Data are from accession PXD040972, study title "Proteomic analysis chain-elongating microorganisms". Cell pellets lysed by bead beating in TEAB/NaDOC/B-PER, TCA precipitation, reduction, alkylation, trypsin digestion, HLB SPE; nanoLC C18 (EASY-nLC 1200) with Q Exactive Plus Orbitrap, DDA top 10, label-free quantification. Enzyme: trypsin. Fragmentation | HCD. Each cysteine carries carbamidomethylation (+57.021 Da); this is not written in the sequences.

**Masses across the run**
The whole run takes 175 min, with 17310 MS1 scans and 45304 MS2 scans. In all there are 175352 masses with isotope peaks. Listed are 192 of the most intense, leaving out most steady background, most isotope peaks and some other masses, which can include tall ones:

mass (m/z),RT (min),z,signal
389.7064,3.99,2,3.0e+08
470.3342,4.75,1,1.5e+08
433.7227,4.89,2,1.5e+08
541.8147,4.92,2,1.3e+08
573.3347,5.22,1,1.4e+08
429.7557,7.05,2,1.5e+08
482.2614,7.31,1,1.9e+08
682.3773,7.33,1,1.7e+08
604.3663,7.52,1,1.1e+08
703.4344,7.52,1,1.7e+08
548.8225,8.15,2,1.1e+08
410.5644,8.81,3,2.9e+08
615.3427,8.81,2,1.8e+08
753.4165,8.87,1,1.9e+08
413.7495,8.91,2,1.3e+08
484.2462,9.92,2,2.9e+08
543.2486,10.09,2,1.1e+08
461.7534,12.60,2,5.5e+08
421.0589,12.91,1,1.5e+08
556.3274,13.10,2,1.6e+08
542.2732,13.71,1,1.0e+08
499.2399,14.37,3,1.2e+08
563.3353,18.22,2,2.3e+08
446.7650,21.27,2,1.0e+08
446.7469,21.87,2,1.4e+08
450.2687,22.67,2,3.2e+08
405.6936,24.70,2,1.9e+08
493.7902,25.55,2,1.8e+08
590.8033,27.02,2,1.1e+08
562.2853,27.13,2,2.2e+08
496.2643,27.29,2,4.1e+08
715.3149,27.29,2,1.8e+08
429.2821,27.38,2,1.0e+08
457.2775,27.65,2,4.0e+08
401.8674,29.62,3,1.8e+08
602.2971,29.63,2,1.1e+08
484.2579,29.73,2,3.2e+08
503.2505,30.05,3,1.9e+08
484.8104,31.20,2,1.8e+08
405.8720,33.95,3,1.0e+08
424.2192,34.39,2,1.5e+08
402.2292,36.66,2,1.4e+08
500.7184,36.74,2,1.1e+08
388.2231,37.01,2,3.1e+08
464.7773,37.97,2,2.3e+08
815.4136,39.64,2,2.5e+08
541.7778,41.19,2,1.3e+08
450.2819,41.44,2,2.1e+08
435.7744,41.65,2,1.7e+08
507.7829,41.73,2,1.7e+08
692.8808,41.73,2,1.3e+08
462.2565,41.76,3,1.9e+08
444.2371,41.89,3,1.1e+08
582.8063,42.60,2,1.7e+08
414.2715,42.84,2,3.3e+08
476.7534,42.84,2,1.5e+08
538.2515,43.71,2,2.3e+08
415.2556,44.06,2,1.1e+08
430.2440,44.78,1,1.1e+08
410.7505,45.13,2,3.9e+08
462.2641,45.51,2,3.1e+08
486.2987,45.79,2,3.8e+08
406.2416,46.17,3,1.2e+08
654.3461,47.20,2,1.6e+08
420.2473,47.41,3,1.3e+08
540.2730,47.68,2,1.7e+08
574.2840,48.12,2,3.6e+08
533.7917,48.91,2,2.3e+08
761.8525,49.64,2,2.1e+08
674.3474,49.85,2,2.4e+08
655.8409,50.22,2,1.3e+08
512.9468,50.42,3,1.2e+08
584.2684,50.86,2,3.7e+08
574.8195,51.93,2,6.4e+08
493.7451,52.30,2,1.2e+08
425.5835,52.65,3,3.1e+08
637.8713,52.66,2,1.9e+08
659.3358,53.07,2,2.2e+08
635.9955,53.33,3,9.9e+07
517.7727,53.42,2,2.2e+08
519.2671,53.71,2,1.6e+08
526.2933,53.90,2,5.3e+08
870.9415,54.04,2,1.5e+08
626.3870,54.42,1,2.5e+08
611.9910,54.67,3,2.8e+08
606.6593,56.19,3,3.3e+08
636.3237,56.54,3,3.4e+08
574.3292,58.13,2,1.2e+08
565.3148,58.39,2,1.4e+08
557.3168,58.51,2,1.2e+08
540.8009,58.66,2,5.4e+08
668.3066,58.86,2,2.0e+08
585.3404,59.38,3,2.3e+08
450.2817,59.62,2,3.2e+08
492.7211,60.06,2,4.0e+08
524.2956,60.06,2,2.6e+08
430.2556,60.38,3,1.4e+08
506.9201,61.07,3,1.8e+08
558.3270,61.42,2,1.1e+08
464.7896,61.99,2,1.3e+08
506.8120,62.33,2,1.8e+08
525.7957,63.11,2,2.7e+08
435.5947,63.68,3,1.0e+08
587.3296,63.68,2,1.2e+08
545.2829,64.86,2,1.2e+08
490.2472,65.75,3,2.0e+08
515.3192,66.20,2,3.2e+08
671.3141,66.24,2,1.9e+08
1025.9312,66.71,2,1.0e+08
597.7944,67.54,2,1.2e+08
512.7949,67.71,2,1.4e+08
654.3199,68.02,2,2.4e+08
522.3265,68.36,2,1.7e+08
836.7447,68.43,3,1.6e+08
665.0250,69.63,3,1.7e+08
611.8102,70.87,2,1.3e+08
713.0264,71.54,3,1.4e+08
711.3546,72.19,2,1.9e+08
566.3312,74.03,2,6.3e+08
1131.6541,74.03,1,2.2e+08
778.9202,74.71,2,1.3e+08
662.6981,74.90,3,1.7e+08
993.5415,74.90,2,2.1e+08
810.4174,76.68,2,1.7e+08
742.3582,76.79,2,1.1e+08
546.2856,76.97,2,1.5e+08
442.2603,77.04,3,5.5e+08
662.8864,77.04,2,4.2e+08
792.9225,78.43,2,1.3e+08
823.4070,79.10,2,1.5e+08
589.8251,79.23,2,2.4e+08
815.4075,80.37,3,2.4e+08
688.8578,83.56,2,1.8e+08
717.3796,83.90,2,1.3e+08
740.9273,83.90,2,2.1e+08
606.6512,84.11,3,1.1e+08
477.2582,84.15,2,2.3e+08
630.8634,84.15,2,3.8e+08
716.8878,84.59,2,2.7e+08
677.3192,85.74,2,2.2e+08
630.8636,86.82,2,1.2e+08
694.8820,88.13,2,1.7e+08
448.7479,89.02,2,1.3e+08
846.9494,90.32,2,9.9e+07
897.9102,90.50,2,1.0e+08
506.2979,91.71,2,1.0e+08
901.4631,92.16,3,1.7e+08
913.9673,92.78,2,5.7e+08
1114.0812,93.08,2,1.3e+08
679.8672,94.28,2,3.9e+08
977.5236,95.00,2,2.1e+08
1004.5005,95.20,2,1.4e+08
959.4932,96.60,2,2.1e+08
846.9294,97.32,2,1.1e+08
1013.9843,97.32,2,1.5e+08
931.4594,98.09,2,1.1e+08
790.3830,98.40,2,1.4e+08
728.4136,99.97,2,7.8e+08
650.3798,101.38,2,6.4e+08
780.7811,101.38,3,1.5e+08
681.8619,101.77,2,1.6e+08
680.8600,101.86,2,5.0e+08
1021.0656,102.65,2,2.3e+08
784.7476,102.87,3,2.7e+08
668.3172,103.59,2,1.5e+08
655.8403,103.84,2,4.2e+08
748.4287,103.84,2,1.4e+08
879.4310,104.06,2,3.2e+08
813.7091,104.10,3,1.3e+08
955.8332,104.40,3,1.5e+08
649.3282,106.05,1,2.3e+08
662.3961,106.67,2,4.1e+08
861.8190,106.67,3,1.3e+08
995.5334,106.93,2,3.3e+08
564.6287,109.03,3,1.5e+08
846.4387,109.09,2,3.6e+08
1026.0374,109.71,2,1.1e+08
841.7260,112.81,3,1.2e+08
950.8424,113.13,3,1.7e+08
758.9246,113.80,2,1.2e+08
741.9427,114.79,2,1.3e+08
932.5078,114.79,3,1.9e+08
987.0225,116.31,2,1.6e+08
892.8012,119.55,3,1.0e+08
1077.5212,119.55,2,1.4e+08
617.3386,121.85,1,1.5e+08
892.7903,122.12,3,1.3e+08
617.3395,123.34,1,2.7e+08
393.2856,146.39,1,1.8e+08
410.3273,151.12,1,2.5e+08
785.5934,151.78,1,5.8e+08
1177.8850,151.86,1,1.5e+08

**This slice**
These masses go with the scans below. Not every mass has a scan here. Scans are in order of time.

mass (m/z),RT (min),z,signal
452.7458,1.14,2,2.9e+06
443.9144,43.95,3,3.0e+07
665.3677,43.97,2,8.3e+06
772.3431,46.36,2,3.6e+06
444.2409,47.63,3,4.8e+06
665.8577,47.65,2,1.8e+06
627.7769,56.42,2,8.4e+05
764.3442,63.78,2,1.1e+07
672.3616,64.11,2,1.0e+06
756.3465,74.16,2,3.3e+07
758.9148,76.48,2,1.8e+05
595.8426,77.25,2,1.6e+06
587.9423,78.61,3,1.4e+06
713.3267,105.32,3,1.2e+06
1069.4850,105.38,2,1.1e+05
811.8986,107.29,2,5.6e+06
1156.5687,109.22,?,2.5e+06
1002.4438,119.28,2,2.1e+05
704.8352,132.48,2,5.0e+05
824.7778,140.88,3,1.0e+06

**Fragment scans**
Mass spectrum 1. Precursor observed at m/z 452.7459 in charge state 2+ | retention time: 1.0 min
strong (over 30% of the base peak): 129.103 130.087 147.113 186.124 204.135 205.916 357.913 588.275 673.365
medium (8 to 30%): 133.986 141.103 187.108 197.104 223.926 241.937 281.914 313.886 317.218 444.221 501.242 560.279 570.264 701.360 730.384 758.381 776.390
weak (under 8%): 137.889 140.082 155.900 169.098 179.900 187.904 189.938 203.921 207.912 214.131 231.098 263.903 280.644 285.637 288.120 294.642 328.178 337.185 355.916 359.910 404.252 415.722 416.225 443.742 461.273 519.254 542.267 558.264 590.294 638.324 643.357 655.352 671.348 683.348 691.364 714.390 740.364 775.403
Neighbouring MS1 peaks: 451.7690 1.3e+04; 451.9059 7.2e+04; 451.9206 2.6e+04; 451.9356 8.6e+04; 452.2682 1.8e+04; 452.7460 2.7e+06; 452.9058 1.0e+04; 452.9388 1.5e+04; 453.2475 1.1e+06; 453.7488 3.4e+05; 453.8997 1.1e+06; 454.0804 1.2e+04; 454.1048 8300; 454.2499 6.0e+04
Candidate: GRTEGSIGK (prob. 99%)
Fragment matches:
m/z 129.103: y1-H2O
m/z 130.087: y1-NH3
m/z 147.113: y1
m/z 186.124: y2-H2O
m/z 187.108: y2-NH3
m/z 197.104: b2-NH3
m/z 204.135: y2
m/z 214.131: b2
m/z 231.098: TE internal
m/z 285.637: b6-H2O++
m/z 288.120: TEG internal
m/z 294.642: b6++
m/z 317.218: y3
m/z 404.252: y4
m/z 415.722: y8-NH3++
m/z 416.225: a4
m/z 443.742: precursor-H2O++
m/z 444.221: b4
m/z 461.273: y5
m/z 501.242: b5
m/z 560.279: a6
m/z 570.264: b6-H2O
m/z 588.275: b6
m/z 673.365: a7
m/z 683.348: b7-H2O
m/z 691.364: y7
m/z 701.360: b7
m/z 730.384: a8
m/z 740.364: b8-H2O
m/z 758.381: b8

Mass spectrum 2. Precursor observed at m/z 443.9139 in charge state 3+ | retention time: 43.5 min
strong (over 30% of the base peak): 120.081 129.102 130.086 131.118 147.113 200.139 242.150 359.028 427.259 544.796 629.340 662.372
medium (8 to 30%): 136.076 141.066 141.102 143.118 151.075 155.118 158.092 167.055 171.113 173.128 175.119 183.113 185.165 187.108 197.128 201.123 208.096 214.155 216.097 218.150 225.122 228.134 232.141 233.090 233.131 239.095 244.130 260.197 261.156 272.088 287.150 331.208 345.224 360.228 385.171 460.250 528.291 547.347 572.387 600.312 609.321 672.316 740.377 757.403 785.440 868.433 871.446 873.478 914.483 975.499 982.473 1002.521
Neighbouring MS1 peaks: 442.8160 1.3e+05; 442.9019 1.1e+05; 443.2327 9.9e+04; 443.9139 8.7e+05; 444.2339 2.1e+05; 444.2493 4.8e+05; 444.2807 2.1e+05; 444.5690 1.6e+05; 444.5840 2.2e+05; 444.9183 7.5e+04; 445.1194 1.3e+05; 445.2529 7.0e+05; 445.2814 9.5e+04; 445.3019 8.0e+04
Candidate: IQLFRPDQNAK (prob. 99%)
Fragment matches:
m/z 120.081: immonium F
m/z 129.102: y1-H2O
m/z 130.086: y1-NH3
m/z 147.113: y1
m/z 200.139: y2-H2O
m/z 201.123: y2-NH3
m/z 214.155: a2
m/z 218.150: y2
m/z 225.122: b2-NH3
m/z 242.150: b2
m/z 460.250: y4
m/z 544.796: y9++
m/z 600.312: y10-NH3++
m/z 975.499: y8

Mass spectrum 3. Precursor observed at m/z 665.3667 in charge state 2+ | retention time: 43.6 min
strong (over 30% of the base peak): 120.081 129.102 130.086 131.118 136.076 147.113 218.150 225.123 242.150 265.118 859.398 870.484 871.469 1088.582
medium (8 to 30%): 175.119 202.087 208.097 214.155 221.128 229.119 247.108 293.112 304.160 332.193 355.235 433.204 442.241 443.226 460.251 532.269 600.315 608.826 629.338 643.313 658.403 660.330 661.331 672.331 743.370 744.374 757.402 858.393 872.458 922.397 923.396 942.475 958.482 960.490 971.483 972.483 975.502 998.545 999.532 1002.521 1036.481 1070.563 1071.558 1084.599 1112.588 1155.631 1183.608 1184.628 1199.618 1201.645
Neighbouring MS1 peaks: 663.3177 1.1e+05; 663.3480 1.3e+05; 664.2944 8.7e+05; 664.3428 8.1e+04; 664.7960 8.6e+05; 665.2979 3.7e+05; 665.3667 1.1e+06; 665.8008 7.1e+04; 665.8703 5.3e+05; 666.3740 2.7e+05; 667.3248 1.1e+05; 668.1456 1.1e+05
The same neutral mass as scan 2, at another charge and at about the same time. The peaks in common include scan 2's b2, y1, y2, y4 and y8.
Candidate: IQLFRPDQNAK (prob. 99%)
Fragment matches:
m/z 120.081: immonium F
m/z 129.102: y1-H2O
m/z 130.086: y1-NH3
m/z 147.113: y1
m/z 214.155: a2
m/z 218.150: y2
m/z 225.123: b2-NH3
m/z 242.150: b2
m/z 332.193: y3
m/z 355.235: b3
m/z 442.241: y4-H2O
m/z 443.226: y4-NH3
m/z 460.251: y4
m/z 600.315: y10-NH3++
m/z 608.826: y10++
m/z 658.403: b5
m/z 672.331: y6
m/z 870.484: b7
m/z 958.482: y8-NH3
m/z 975.502: y8
m/z 998.545: b8
m/z 1071.558: y9-NH3
m/z 1088.582: y9
m/z 1112.588: b9
m/z 1199.618: y10-NH3

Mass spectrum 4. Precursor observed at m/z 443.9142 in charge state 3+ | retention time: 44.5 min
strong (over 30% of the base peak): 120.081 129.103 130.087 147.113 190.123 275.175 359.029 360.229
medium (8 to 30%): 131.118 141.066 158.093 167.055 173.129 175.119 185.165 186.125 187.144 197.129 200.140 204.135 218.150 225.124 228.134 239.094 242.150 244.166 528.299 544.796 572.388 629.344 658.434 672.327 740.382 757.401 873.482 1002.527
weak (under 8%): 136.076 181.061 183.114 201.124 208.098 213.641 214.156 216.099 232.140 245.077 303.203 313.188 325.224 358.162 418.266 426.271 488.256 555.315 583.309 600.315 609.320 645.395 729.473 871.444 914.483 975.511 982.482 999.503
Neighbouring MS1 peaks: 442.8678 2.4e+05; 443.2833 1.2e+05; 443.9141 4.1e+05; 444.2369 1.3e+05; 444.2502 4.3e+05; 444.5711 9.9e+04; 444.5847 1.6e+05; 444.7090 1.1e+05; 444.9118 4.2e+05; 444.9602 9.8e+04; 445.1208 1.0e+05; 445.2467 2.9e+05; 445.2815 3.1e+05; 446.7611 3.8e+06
Same precursor as scan 2. Shared peaks include that scan's b2, y1, y2, y8 and y9++.
Candidate: IQLFRPDQNAK (prob. 99%)
Fragment matches:
m/z 120.081: immonium F
m/z 129.103: y1-H2O
m/z 130.087: y1-NH3
m/z 147.113: y1
m/z 200.140: y2-H2O
m/z 201.124: y2-NH3
m/z 214.156: a2
m/z 218.150: y2
m/z 225.124: b2-NH3
m/z 242.150: b2
m/z 488.256: y8++
m/z 544.796: y9++
m/z 583.309: b10-H2O++
m/z 600.315: y10-NH3++
m/z 672.327: y6
m/z 975.511: y8

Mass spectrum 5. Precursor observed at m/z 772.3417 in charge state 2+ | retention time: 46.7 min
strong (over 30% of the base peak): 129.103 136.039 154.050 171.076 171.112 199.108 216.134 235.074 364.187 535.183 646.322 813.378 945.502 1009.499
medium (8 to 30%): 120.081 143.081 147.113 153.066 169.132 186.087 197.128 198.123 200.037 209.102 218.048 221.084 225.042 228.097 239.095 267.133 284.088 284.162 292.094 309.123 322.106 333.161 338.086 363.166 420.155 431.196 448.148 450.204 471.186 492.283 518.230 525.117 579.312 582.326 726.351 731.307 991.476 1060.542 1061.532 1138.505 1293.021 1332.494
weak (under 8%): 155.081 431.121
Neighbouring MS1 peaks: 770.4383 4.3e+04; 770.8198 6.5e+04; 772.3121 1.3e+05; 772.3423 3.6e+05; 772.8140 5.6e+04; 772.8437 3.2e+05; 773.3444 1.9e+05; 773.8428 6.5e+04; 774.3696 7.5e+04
Candidate: SM(+15.99)GQDPVSM(+15.99)SKPTF (prob. 99%)
Fragment matches:
m/z 120.081: immonium F
m/z 171.076: b2-CH4SO
m/z 228.097: b3-CH4SO
m/z 235.074: b2
m/z 267.133: y2
m/z 284.162: PVS internal
m/z 292.094: b3
m/z 322.106: SM(+15.99)S internal
m/z 363.166: M(+15.99)SK internal
m/z 364.187: y3
m/z 420.155: b4
m/z 431.196: PVSM(+15.99) internal
m/z 448.148: M(+15.99)GQD internal
m/z 450.204: SM(+15.99)SK internal
m/z 471.186: b5-CH4SO
m/z 492.283: y4
m/z 518.230: PVSM(+15.99)S internal
m/z 535.183: b5
m/z 579.312: y5
m/z 646.322: PVSM(+15.99)SK internal
m/z 726.351: y6
m/z 731.307: b7
m/z 813.378: y7
m/z 945.502: y9-CH4SO
m/z 991.476: y9-H2O
m/z 1009.499: y9

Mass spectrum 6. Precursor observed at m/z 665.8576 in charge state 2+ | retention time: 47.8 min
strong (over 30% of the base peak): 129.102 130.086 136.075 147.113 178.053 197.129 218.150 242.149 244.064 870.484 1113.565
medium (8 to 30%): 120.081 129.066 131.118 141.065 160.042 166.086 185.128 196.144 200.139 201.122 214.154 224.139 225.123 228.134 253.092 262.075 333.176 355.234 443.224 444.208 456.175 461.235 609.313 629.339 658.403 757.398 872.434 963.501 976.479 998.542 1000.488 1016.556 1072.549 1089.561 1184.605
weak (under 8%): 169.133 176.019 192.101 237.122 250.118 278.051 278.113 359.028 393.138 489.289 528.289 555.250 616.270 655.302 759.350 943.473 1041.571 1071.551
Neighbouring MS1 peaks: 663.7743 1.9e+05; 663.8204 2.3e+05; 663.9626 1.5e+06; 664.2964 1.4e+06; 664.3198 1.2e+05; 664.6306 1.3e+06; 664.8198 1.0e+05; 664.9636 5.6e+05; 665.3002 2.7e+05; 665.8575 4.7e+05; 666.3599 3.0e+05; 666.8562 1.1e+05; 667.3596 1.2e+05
Relative to scan 4, the neutral mass is about 0.98 Da heavier. The peaks in common include scan 4's b2, y1 and y2. Moved by the same mass: that scan's y8 to 976.479.
Candidate: IQLFRPDQN(+0.98)AK (prob. 99%)
Fragment matches:
m/z 120.081: immonium F
m/z 129.102: y1-H2O
m/z 130.086: y1-NH3
m/z 147.113: y1
m/z 200.139: y2-H2O
m/z 201.122: y2-NH3
m/z 214.154: a2
m/z 218.150: y2
m/z 224.139: b2-H2O
m/z 225.123: b2-NH3
m/z 242.149: b2
m/z 333.176: y3
m/z 355.234: b3
m/z 443.224: y4-H2O
m/z 444.208: y4-NH3
m/z 456.175: PDQN(+0.98) internal
m/z 461.235: y4
m/z 609.313: y10++
m/z 655.302: y6-H2O
m/z 658.403: b5
m/z 870.484: b7
m/z 976.479: y8
m/z 998.542: b8
m/z 1071.551: y9-H2O
m/z 1072.549: y9-NH3
m/z 1089.561: y9
m/z 1113.565: b9
m/z 1184.605: b10

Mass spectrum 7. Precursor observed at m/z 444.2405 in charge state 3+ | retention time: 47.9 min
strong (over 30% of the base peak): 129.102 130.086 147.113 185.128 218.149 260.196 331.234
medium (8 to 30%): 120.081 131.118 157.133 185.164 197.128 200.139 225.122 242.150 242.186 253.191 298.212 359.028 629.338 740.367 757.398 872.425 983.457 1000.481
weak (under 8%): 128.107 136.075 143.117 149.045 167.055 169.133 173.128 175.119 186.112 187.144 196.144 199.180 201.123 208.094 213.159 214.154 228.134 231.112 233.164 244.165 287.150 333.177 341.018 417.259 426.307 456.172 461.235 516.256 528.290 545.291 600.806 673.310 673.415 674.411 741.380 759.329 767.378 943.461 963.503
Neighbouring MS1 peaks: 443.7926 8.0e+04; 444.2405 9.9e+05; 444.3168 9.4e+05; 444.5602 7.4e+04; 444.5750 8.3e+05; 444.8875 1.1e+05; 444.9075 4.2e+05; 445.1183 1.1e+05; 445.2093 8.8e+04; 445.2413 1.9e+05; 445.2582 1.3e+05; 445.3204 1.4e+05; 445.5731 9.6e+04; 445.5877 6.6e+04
The same neutral mass as scan 6, in a different charge state and at about the same time. Shared peaks include that scan's b2, y1, y2, y3 and y4.
Candidate: IQLFRPDQN(+0.98)AK (prob. 99%)
Fragment matches:
m/z 120.081: immonium F
m/z 129.102: y1-H2O
m/z 130.086: y1-NH3
m/z 147.113: y1
m/z 200.139: y2-H2O
m/z 201.123: y2-NH3
m/z 214.154: a2
m/z 218.149: y2
m/z 225.122: b2-NH3
m/z 242.150: b2
m/z 333.177: y3
m/z 417.259: LFR internal
m/z 456.172: PDQN(+0.98) internal
m/z 461.235: y4
m/z 516.256: FRPD internal
m/z 545.291: y9++
m/z 600.806: y10-NH3++
m/z 673.310: y6

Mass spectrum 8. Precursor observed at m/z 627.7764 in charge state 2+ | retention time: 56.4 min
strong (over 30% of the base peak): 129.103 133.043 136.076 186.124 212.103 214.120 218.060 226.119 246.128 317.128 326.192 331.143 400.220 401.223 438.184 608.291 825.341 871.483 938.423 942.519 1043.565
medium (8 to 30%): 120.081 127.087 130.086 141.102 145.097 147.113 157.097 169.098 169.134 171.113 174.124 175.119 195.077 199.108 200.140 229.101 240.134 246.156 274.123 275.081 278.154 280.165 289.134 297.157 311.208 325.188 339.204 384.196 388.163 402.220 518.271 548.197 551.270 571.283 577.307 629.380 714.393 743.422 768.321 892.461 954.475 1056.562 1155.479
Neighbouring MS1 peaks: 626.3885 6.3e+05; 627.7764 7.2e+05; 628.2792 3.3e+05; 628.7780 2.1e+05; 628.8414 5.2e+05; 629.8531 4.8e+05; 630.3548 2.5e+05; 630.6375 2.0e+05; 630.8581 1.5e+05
Candidate: VGCIGCGLCMK (prob. 99%)
Fragment matches:
m/z 129.103: a2
m/z 130.086: y1-NH3
m/z 133.043: immonium C(cam)
m/z 147.113: y1
m/z 157.097: b2
m/z 275.081: GCG internal
m/z 278.154: y2
m/z 289.134: a3
m/z 317.128: b3
m/z 331.143: GCI internal
m/z 388.163: GCIG internal
m/z 438.184: y3
m/z 551.270: y4
m/z 608.291: y5
m/z 768.321: y6
m/z 825.341: y7
m/z 938.423: y8
m/z 1155.479: y10

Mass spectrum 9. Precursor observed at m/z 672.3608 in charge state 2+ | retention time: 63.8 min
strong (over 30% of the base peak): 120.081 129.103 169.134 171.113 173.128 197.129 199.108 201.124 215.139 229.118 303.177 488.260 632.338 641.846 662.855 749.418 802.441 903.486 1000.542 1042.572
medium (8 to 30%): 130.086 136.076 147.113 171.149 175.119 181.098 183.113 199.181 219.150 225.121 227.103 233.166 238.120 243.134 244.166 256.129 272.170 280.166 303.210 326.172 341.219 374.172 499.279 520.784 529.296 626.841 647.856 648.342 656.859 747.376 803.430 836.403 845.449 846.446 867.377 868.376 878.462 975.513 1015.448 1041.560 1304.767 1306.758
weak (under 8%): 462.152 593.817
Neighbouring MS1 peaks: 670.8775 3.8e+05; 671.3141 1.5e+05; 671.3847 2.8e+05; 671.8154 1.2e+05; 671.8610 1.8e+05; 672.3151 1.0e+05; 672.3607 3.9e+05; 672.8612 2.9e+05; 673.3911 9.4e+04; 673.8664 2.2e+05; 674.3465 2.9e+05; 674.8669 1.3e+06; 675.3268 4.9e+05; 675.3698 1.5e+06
Candidate: ELTPTGITIDQR (prob. 99%)
Fragment matches:
m/z 175.119: y1
m/z 215.139: a2
m/z 225.121: b2-H2O
m/z 238.120: PTG-H2O internal
m/z 243.134: b2
m/z 256.129: PTG internal
m/z 303.177: y2
m/z 326.172: b3-H2O
m/z 632.338: y5
m/z 802.441: y7
m/z 903.486: y8
m/z 1000.542: y9

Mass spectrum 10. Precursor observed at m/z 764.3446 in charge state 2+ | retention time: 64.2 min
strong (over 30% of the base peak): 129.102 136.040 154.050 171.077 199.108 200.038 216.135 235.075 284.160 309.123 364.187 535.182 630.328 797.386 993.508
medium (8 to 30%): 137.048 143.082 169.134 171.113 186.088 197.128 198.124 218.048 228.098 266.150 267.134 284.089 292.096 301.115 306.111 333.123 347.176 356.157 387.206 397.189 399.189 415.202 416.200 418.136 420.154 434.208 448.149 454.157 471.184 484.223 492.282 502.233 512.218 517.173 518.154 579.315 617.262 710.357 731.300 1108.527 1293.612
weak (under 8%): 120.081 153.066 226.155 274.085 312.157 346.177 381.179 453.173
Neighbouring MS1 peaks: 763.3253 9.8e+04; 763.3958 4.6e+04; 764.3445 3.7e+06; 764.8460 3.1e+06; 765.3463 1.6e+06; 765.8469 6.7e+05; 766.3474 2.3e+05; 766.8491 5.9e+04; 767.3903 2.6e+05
Against scan 5, this peptide measures about 15.99 Da lighter. Shared peaks include scan 5's b3, b4, b5, b7, y2, y3, y4 and y5. Shifted by that mass: that scan's y6 to 710.357, y7 to 797.386, y9 to 993.508.
Candidate: SM(+15.99)GQDPVSMSKPTF (prob. 99%)
Fragment matches:
m/z 120.081: immonium F
m/z 171.077: b2-CH4SO
m/z 228.098: b3-CH4SO
m/z 235.075: b2
m/z 266.150: PVS-H2O internal
m/z 267.134: y2
m/z 274.085: b3-H2O
m/z 284.160: PVS internal
m/z 292.096: b3
m/z 301.115: GQD internal
m/z 306.111: SMS internal
m/z 312.157: DPV internal
m/z 333.123: M(+15.99)GQ internal
m/z 346.177: y3-H2O
m/z 347.176: MSK internal
m/z 356.157: b4-CH4SO
m/z 364.187: y3
m/z 399.189: DPVS internal
m/z 415.202: PVSM internal
m/z 420.154: b4
m/z 434.208: SMSK internal
m/z 448.149: M(+15.99)GQD internal
m/z 471.184: b5-CH4SO
m/z 492.282: y4
m/z 502.233: PVSMS internal
m/z 517.173: b5-H2O
m/z 518.154: b5-NH3
m/z 535.182: b5
m/z 579.315: y5
m/z 630.328: PVSMSK internal
m/z 710.357: y6
m/z 731.300: b7
m/z 797.386: y7
m/z 993.508: y9
m/z 1108.527: y10
m/z 1293.612: y12

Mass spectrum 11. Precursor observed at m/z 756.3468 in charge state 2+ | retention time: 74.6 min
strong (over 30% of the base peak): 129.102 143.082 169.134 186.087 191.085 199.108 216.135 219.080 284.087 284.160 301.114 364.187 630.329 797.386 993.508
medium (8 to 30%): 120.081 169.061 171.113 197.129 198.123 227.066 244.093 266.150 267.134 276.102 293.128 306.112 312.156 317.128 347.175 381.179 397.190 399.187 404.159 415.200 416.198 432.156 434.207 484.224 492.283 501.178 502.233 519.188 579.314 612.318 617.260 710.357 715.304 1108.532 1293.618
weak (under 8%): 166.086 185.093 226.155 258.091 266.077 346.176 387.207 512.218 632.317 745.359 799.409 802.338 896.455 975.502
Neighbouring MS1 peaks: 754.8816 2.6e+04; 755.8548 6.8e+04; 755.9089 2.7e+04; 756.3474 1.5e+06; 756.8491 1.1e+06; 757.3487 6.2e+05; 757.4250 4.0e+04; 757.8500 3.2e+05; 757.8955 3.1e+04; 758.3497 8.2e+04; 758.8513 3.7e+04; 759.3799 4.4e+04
Compared with scan 10, the neutral mass is about 16.00 Da lighter. Recurring here: scan 10's y3, y4, y5, y6, y7, y9, y10 and y12. Shifted by that mass: scan 10's b2 to 219.080, b3 to 276.102, b4 to 404.159, b5 to 519.188, b7 to 715.304.
Candidate: SMGQDPVSMSKPTF (prob. 99%)
Fragment matches:
m/z 120.081: immonium F
m/z 166.086: y1
m/z 191.085: a2
m/z 219.080: b2
m/z 258.091: b3-H2O
m/z 266.150: PVS-H2O internal
m/z 267.134: y2
m/z 276.102: b3
m/z 284.160: PVS internal
m/z 301.114: GQD internal
m/z 306.112: SMS internal
m/z 312.156: DPV internal
m/z 317.128: MGQ internal
m/z 346.176: y3-H2O
m/z 347.175: MSK internal
m/z 364.187: y3
m/z 399.187: DPVS internal
m/z 404.159: b4
m/z 415.200: PVSM internal
m/z 432.156: MGQD internal
m/z 434.207: SMSK internal
m/z 492.283: y4
m/z 501.178: b5-H2O
m/z 502.233: PVSMS internal
m/z 519.188: b5
m/z 579.314: y5
m/z 630.329: PVSMSK internal
m/z 710.357: y6
m/z 715.304: b7
m/z 797.386: y7
m/z 802.338: b8
m/z 896.455: y8
m/z 975.502: y9-H2O
m/z 993.508: y9
m/z 1108.532: y10
m/z 1293.618: y12

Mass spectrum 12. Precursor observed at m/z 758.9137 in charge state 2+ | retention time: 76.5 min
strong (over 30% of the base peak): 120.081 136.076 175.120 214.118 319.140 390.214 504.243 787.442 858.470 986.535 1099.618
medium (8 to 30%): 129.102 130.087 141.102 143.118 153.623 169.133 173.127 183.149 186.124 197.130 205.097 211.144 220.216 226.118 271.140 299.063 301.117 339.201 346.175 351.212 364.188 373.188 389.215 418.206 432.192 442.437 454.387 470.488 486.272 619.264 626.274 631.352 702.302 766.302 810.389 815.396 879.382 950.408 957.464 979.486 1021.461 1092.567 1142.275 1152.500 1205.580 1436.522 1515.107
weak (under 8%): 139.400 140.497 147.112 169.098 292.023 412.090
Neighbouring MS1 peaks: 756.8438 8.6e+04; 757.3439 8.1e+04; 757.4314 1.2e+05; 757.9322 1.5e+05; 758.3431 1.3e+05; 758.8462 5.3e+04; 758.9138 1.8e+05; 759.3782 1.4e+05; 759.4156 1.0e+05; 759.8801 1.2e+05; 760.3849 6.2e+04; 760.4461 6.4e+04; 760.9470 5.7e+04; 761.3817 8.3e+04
Candidate: FGNVIQAGVGQSLAR (prob. 99%)
Fragment matches:
m/z 120.081: immonium F
m/z 175.120: y1
m/z 205.097: b2
m/z 214.118: GVG internal
m/z 271.140: GNV internal
m/z 319.140: b3
m/z 390.214: a4
m/z 418.206: b4
m/z 631.352: y6
m/z 787.442: y8
m/z 858.470: y9
m/z 986.535: y10
m/z 1099.618: y11

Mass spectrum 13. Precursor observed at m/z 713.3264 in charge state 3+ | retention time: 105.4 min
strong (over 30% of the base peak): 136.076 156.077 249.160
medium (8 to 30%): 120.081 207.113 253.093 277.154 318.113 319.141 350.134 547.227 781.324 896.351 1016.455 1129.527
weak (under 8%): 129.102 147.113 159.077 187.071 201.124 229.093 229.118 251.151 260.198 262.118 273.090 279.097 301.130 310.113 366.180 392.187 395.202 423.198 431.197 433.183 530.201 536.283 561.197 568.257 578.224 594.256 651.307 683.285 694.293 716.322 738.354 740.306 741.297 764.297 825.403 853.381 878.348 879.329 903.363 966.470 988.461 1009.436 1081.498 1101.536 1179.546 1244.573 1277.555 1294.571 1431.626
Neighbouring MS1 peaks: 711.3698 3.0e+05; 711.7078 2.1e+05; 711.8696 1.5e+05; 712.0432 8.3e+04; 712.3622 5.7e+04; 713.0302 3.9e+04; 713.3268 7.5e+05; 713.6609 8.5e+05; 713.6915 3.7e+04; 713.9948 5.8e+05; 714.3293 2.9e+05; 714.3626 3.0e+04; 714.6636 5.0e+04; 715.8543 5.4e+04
Candidate: IYDAMLHDGLIDSFNNYH (prob. 99%)
Fragment matches:
m/z 120.081: immonium F
m/z 136.076: immonium Y
m/z 156.077: y1
m/z 159.077: DA-CO internal
m/z 187.071: DA internal
m/z 201.124: ID-CO internal
m/z 229.093: NN internal
m/z 229.118: ID internal
m/z 249.160: a2
m/z 251.151: LH internal
m/z 253.093: HD internal
m/z 262.118: FN internal
m/z 277.154: b2
m/z 279.097: YD internal
m/z 301.130: y2-H2O
m/z 310.113: HDG internal
m/z 318.113: DAM internal
m/z 319.141: y2
m/z 350.134: YDA internal
m/z 366.180: LHD internal
m/z 392.187: b3
m/z 423.198: LHDG internal
m/z 431.197: DAML internal
m/z 433.183: y3
m/z 530.201: y4-NH3
m/z 547.227: y4
m/z 594.256: b5
m/z 694.293: y5
m/z 716.322: y12++
m/z 764.297: y6-NH3
m/z 781.324: y6
m/z 878.348: y7-H2O
m/z 879.329: y7-NH3
m/z 896.351: y7
m/z 988.461: a9
m/z 1009.436: y8
m/z 1016.455: b9
m/z 1101.536: a10
m/z 1129.527: b10
m/z 1179.546: y10
m/z 1277.555: y11-NH3
m/z 1294.571: y11
m/z 1431.626: y12

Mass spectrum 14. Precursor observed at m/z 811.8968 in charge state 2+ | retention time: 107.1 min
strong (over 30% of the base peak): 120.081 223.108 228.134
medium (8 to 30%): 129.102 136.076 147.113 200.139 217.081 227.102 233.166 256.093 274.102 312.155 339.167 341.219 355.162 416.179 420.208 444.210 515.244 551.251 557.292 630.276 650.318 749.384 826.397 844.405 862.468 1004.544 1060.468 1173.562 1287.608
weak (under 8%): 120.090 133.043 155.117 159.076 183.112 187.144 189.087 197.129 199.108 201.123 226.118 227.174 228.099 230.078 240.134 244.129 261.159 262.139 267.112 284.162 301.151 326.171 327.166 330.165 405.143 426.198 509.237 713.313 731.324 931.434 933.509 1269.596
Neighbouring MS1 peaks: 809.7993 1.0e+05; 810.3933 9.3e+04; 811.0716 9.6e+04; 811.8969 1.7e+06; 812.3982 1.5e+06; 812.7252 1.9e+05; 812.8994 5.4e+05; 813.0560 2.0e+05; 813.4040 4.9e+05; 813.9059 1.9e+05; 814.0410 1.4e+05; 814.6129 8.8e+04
Candidate: GDKDVDTISELNIFG (prob. 99%)
Fragment matches:
m/z 120.081: immonium F
m/z 223.108: y2
m/z 301.151: b3
m/z 312.155: DTI-H2O internal
m/z 330.165: DTI internal
m/z 341.219: LNI internal
m/z 416.179: b4
m/z 444.210: SELN internal
m/z 515.244: b5
m/z 630.276: b6
m/z 713.313: b7-H2O
m/z 731.324: b7
m/z 826.397: b8-H2O
m/z 844.405: b8
m/z 931.434: b9
m/z 1060.468: b10
m/z 1173.562: b11
m/z 1269.596: b12-H2O
m/z 1287.608: b12

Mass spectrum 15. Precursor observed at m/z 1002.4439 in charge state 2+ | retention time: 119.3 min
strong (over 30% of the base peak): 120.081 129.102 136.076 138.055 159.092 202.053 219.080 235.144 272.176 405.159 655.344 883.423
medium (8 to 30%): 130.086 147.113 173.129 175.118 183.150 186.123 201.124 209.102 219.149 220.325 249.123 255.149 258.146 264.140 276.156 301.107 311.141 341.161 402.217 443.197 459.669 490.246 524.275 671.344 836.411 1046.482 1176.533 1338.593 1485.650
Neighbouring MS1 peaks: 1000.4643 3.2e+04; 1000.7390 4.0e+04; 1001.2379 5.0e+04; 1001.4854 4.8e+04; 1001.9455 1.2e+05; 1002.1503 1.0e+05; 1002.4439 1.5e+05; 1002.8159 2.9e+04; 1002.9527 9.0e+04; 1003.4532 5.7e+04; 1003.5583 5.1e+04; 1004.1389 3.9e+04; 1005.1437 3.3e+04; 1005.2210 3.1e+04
Candidate: AM(+15.99)WIFYEYPDFTFEK at M+1 (prob. 90%)
Fragment matches:
m/z 120.081: immonium F
m/z 129.102: y1-H2O
m/z 130.086: y1-NH3
m/z 136.076: immonium Y
m/z 147.113: y1
m/z 159.092: immonium W
m/z 219.080: b2
m/z 249.123: FT internal
m/z 258.146: y2-H2O
m/z 276.156: y2
m/z 311.141: FY internal
m/z 341.161: b3-CH4SO
m/z 405.159: b3
m/z 524.275: y4
m/z 671.344: y5
m/z 883.423: y7
m/z 1046.482: y8
m/z 1338.593: y10
m/z 1485.650: y11

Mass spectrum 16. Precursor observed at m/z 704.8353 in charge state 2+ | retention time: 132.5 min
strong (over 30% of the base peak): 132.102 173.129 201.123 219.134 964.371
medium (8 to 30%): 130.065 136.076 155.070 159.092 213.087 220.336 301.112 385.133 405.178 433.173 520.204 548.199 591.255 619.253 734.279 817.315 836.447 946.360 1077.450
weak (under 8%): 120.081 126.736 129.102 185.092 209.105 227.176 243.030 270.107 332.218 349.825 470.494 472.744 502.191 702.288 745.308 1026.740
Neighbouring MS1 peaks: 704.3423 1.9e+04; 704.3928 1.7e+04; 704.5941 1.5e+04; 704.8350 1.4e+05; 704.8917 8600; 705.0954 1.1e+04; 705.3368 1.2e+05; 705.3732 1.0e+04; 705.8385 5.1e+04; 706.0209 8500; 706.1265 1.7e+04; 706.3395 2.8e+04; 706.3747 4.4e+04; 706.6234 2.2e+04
Candidate: DPDGYWTEILSL (prob. 99%)
Fragment matches:
m/z 132.102: y1
m/z 136.076: immonium Y
m/z 159.092: immonium W
m/z 185.092: a2
m/z 201.123: y2-H2O
m/z 213.087: b2
m/z 219.134: y2
m/z 227.176: IL internal
m/z 270.107: PDG internal
m/z 332.218: y3
m/z 385.133: b4
m/z 433.173: PDGY internal
m/z 520.204: a5
m/z 548.199: b5
m/z 619.253: PDGYW internal
m/z 734.279: b6
m/z 817.315: b7-H2O
m/z 946.360: b8-H2O
m/z 964.371: b8
m/z 1077.450: b9

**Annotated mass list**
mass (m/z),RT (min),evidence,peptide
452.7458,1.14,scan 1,GRTEGSIGK
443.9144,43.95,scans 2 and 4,IQLFRPDQNAK
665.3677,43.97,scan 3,IQLFRPDQNAK
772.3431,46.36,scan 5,SM(+15.99)GQDPVSM(+15.99)SKPTF
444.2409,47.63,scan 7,IQLFRPDQN(+0.98)AK
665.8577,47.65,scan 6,IQLFRPDQN(+0.98)AK
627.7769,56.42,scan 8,VGCIGCGLCMK
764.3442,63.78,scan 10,SM(+15.99)GQDPVSMSKPTF
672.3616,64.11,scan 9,ELTPTGITIDQR
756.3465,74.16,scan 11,SMGQDPVSMSKPTF
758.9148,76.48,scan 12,FGNVIQAGVGQSLAR
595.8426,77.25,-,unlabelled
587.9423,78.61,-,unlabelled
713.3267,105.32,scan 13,IYDAMLHDGLIDSFNNYH
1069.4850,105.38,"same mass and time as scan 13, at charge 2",IYDAMLHDGLIDSFNNYH
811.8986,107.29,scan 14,GDKDVDTISELNIFG
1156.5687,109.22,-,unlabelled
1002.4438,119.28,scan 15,AM(+15.99)WIFYEYPDFTFEK at M+1
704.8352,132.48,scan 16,DPDGYWTEILSL
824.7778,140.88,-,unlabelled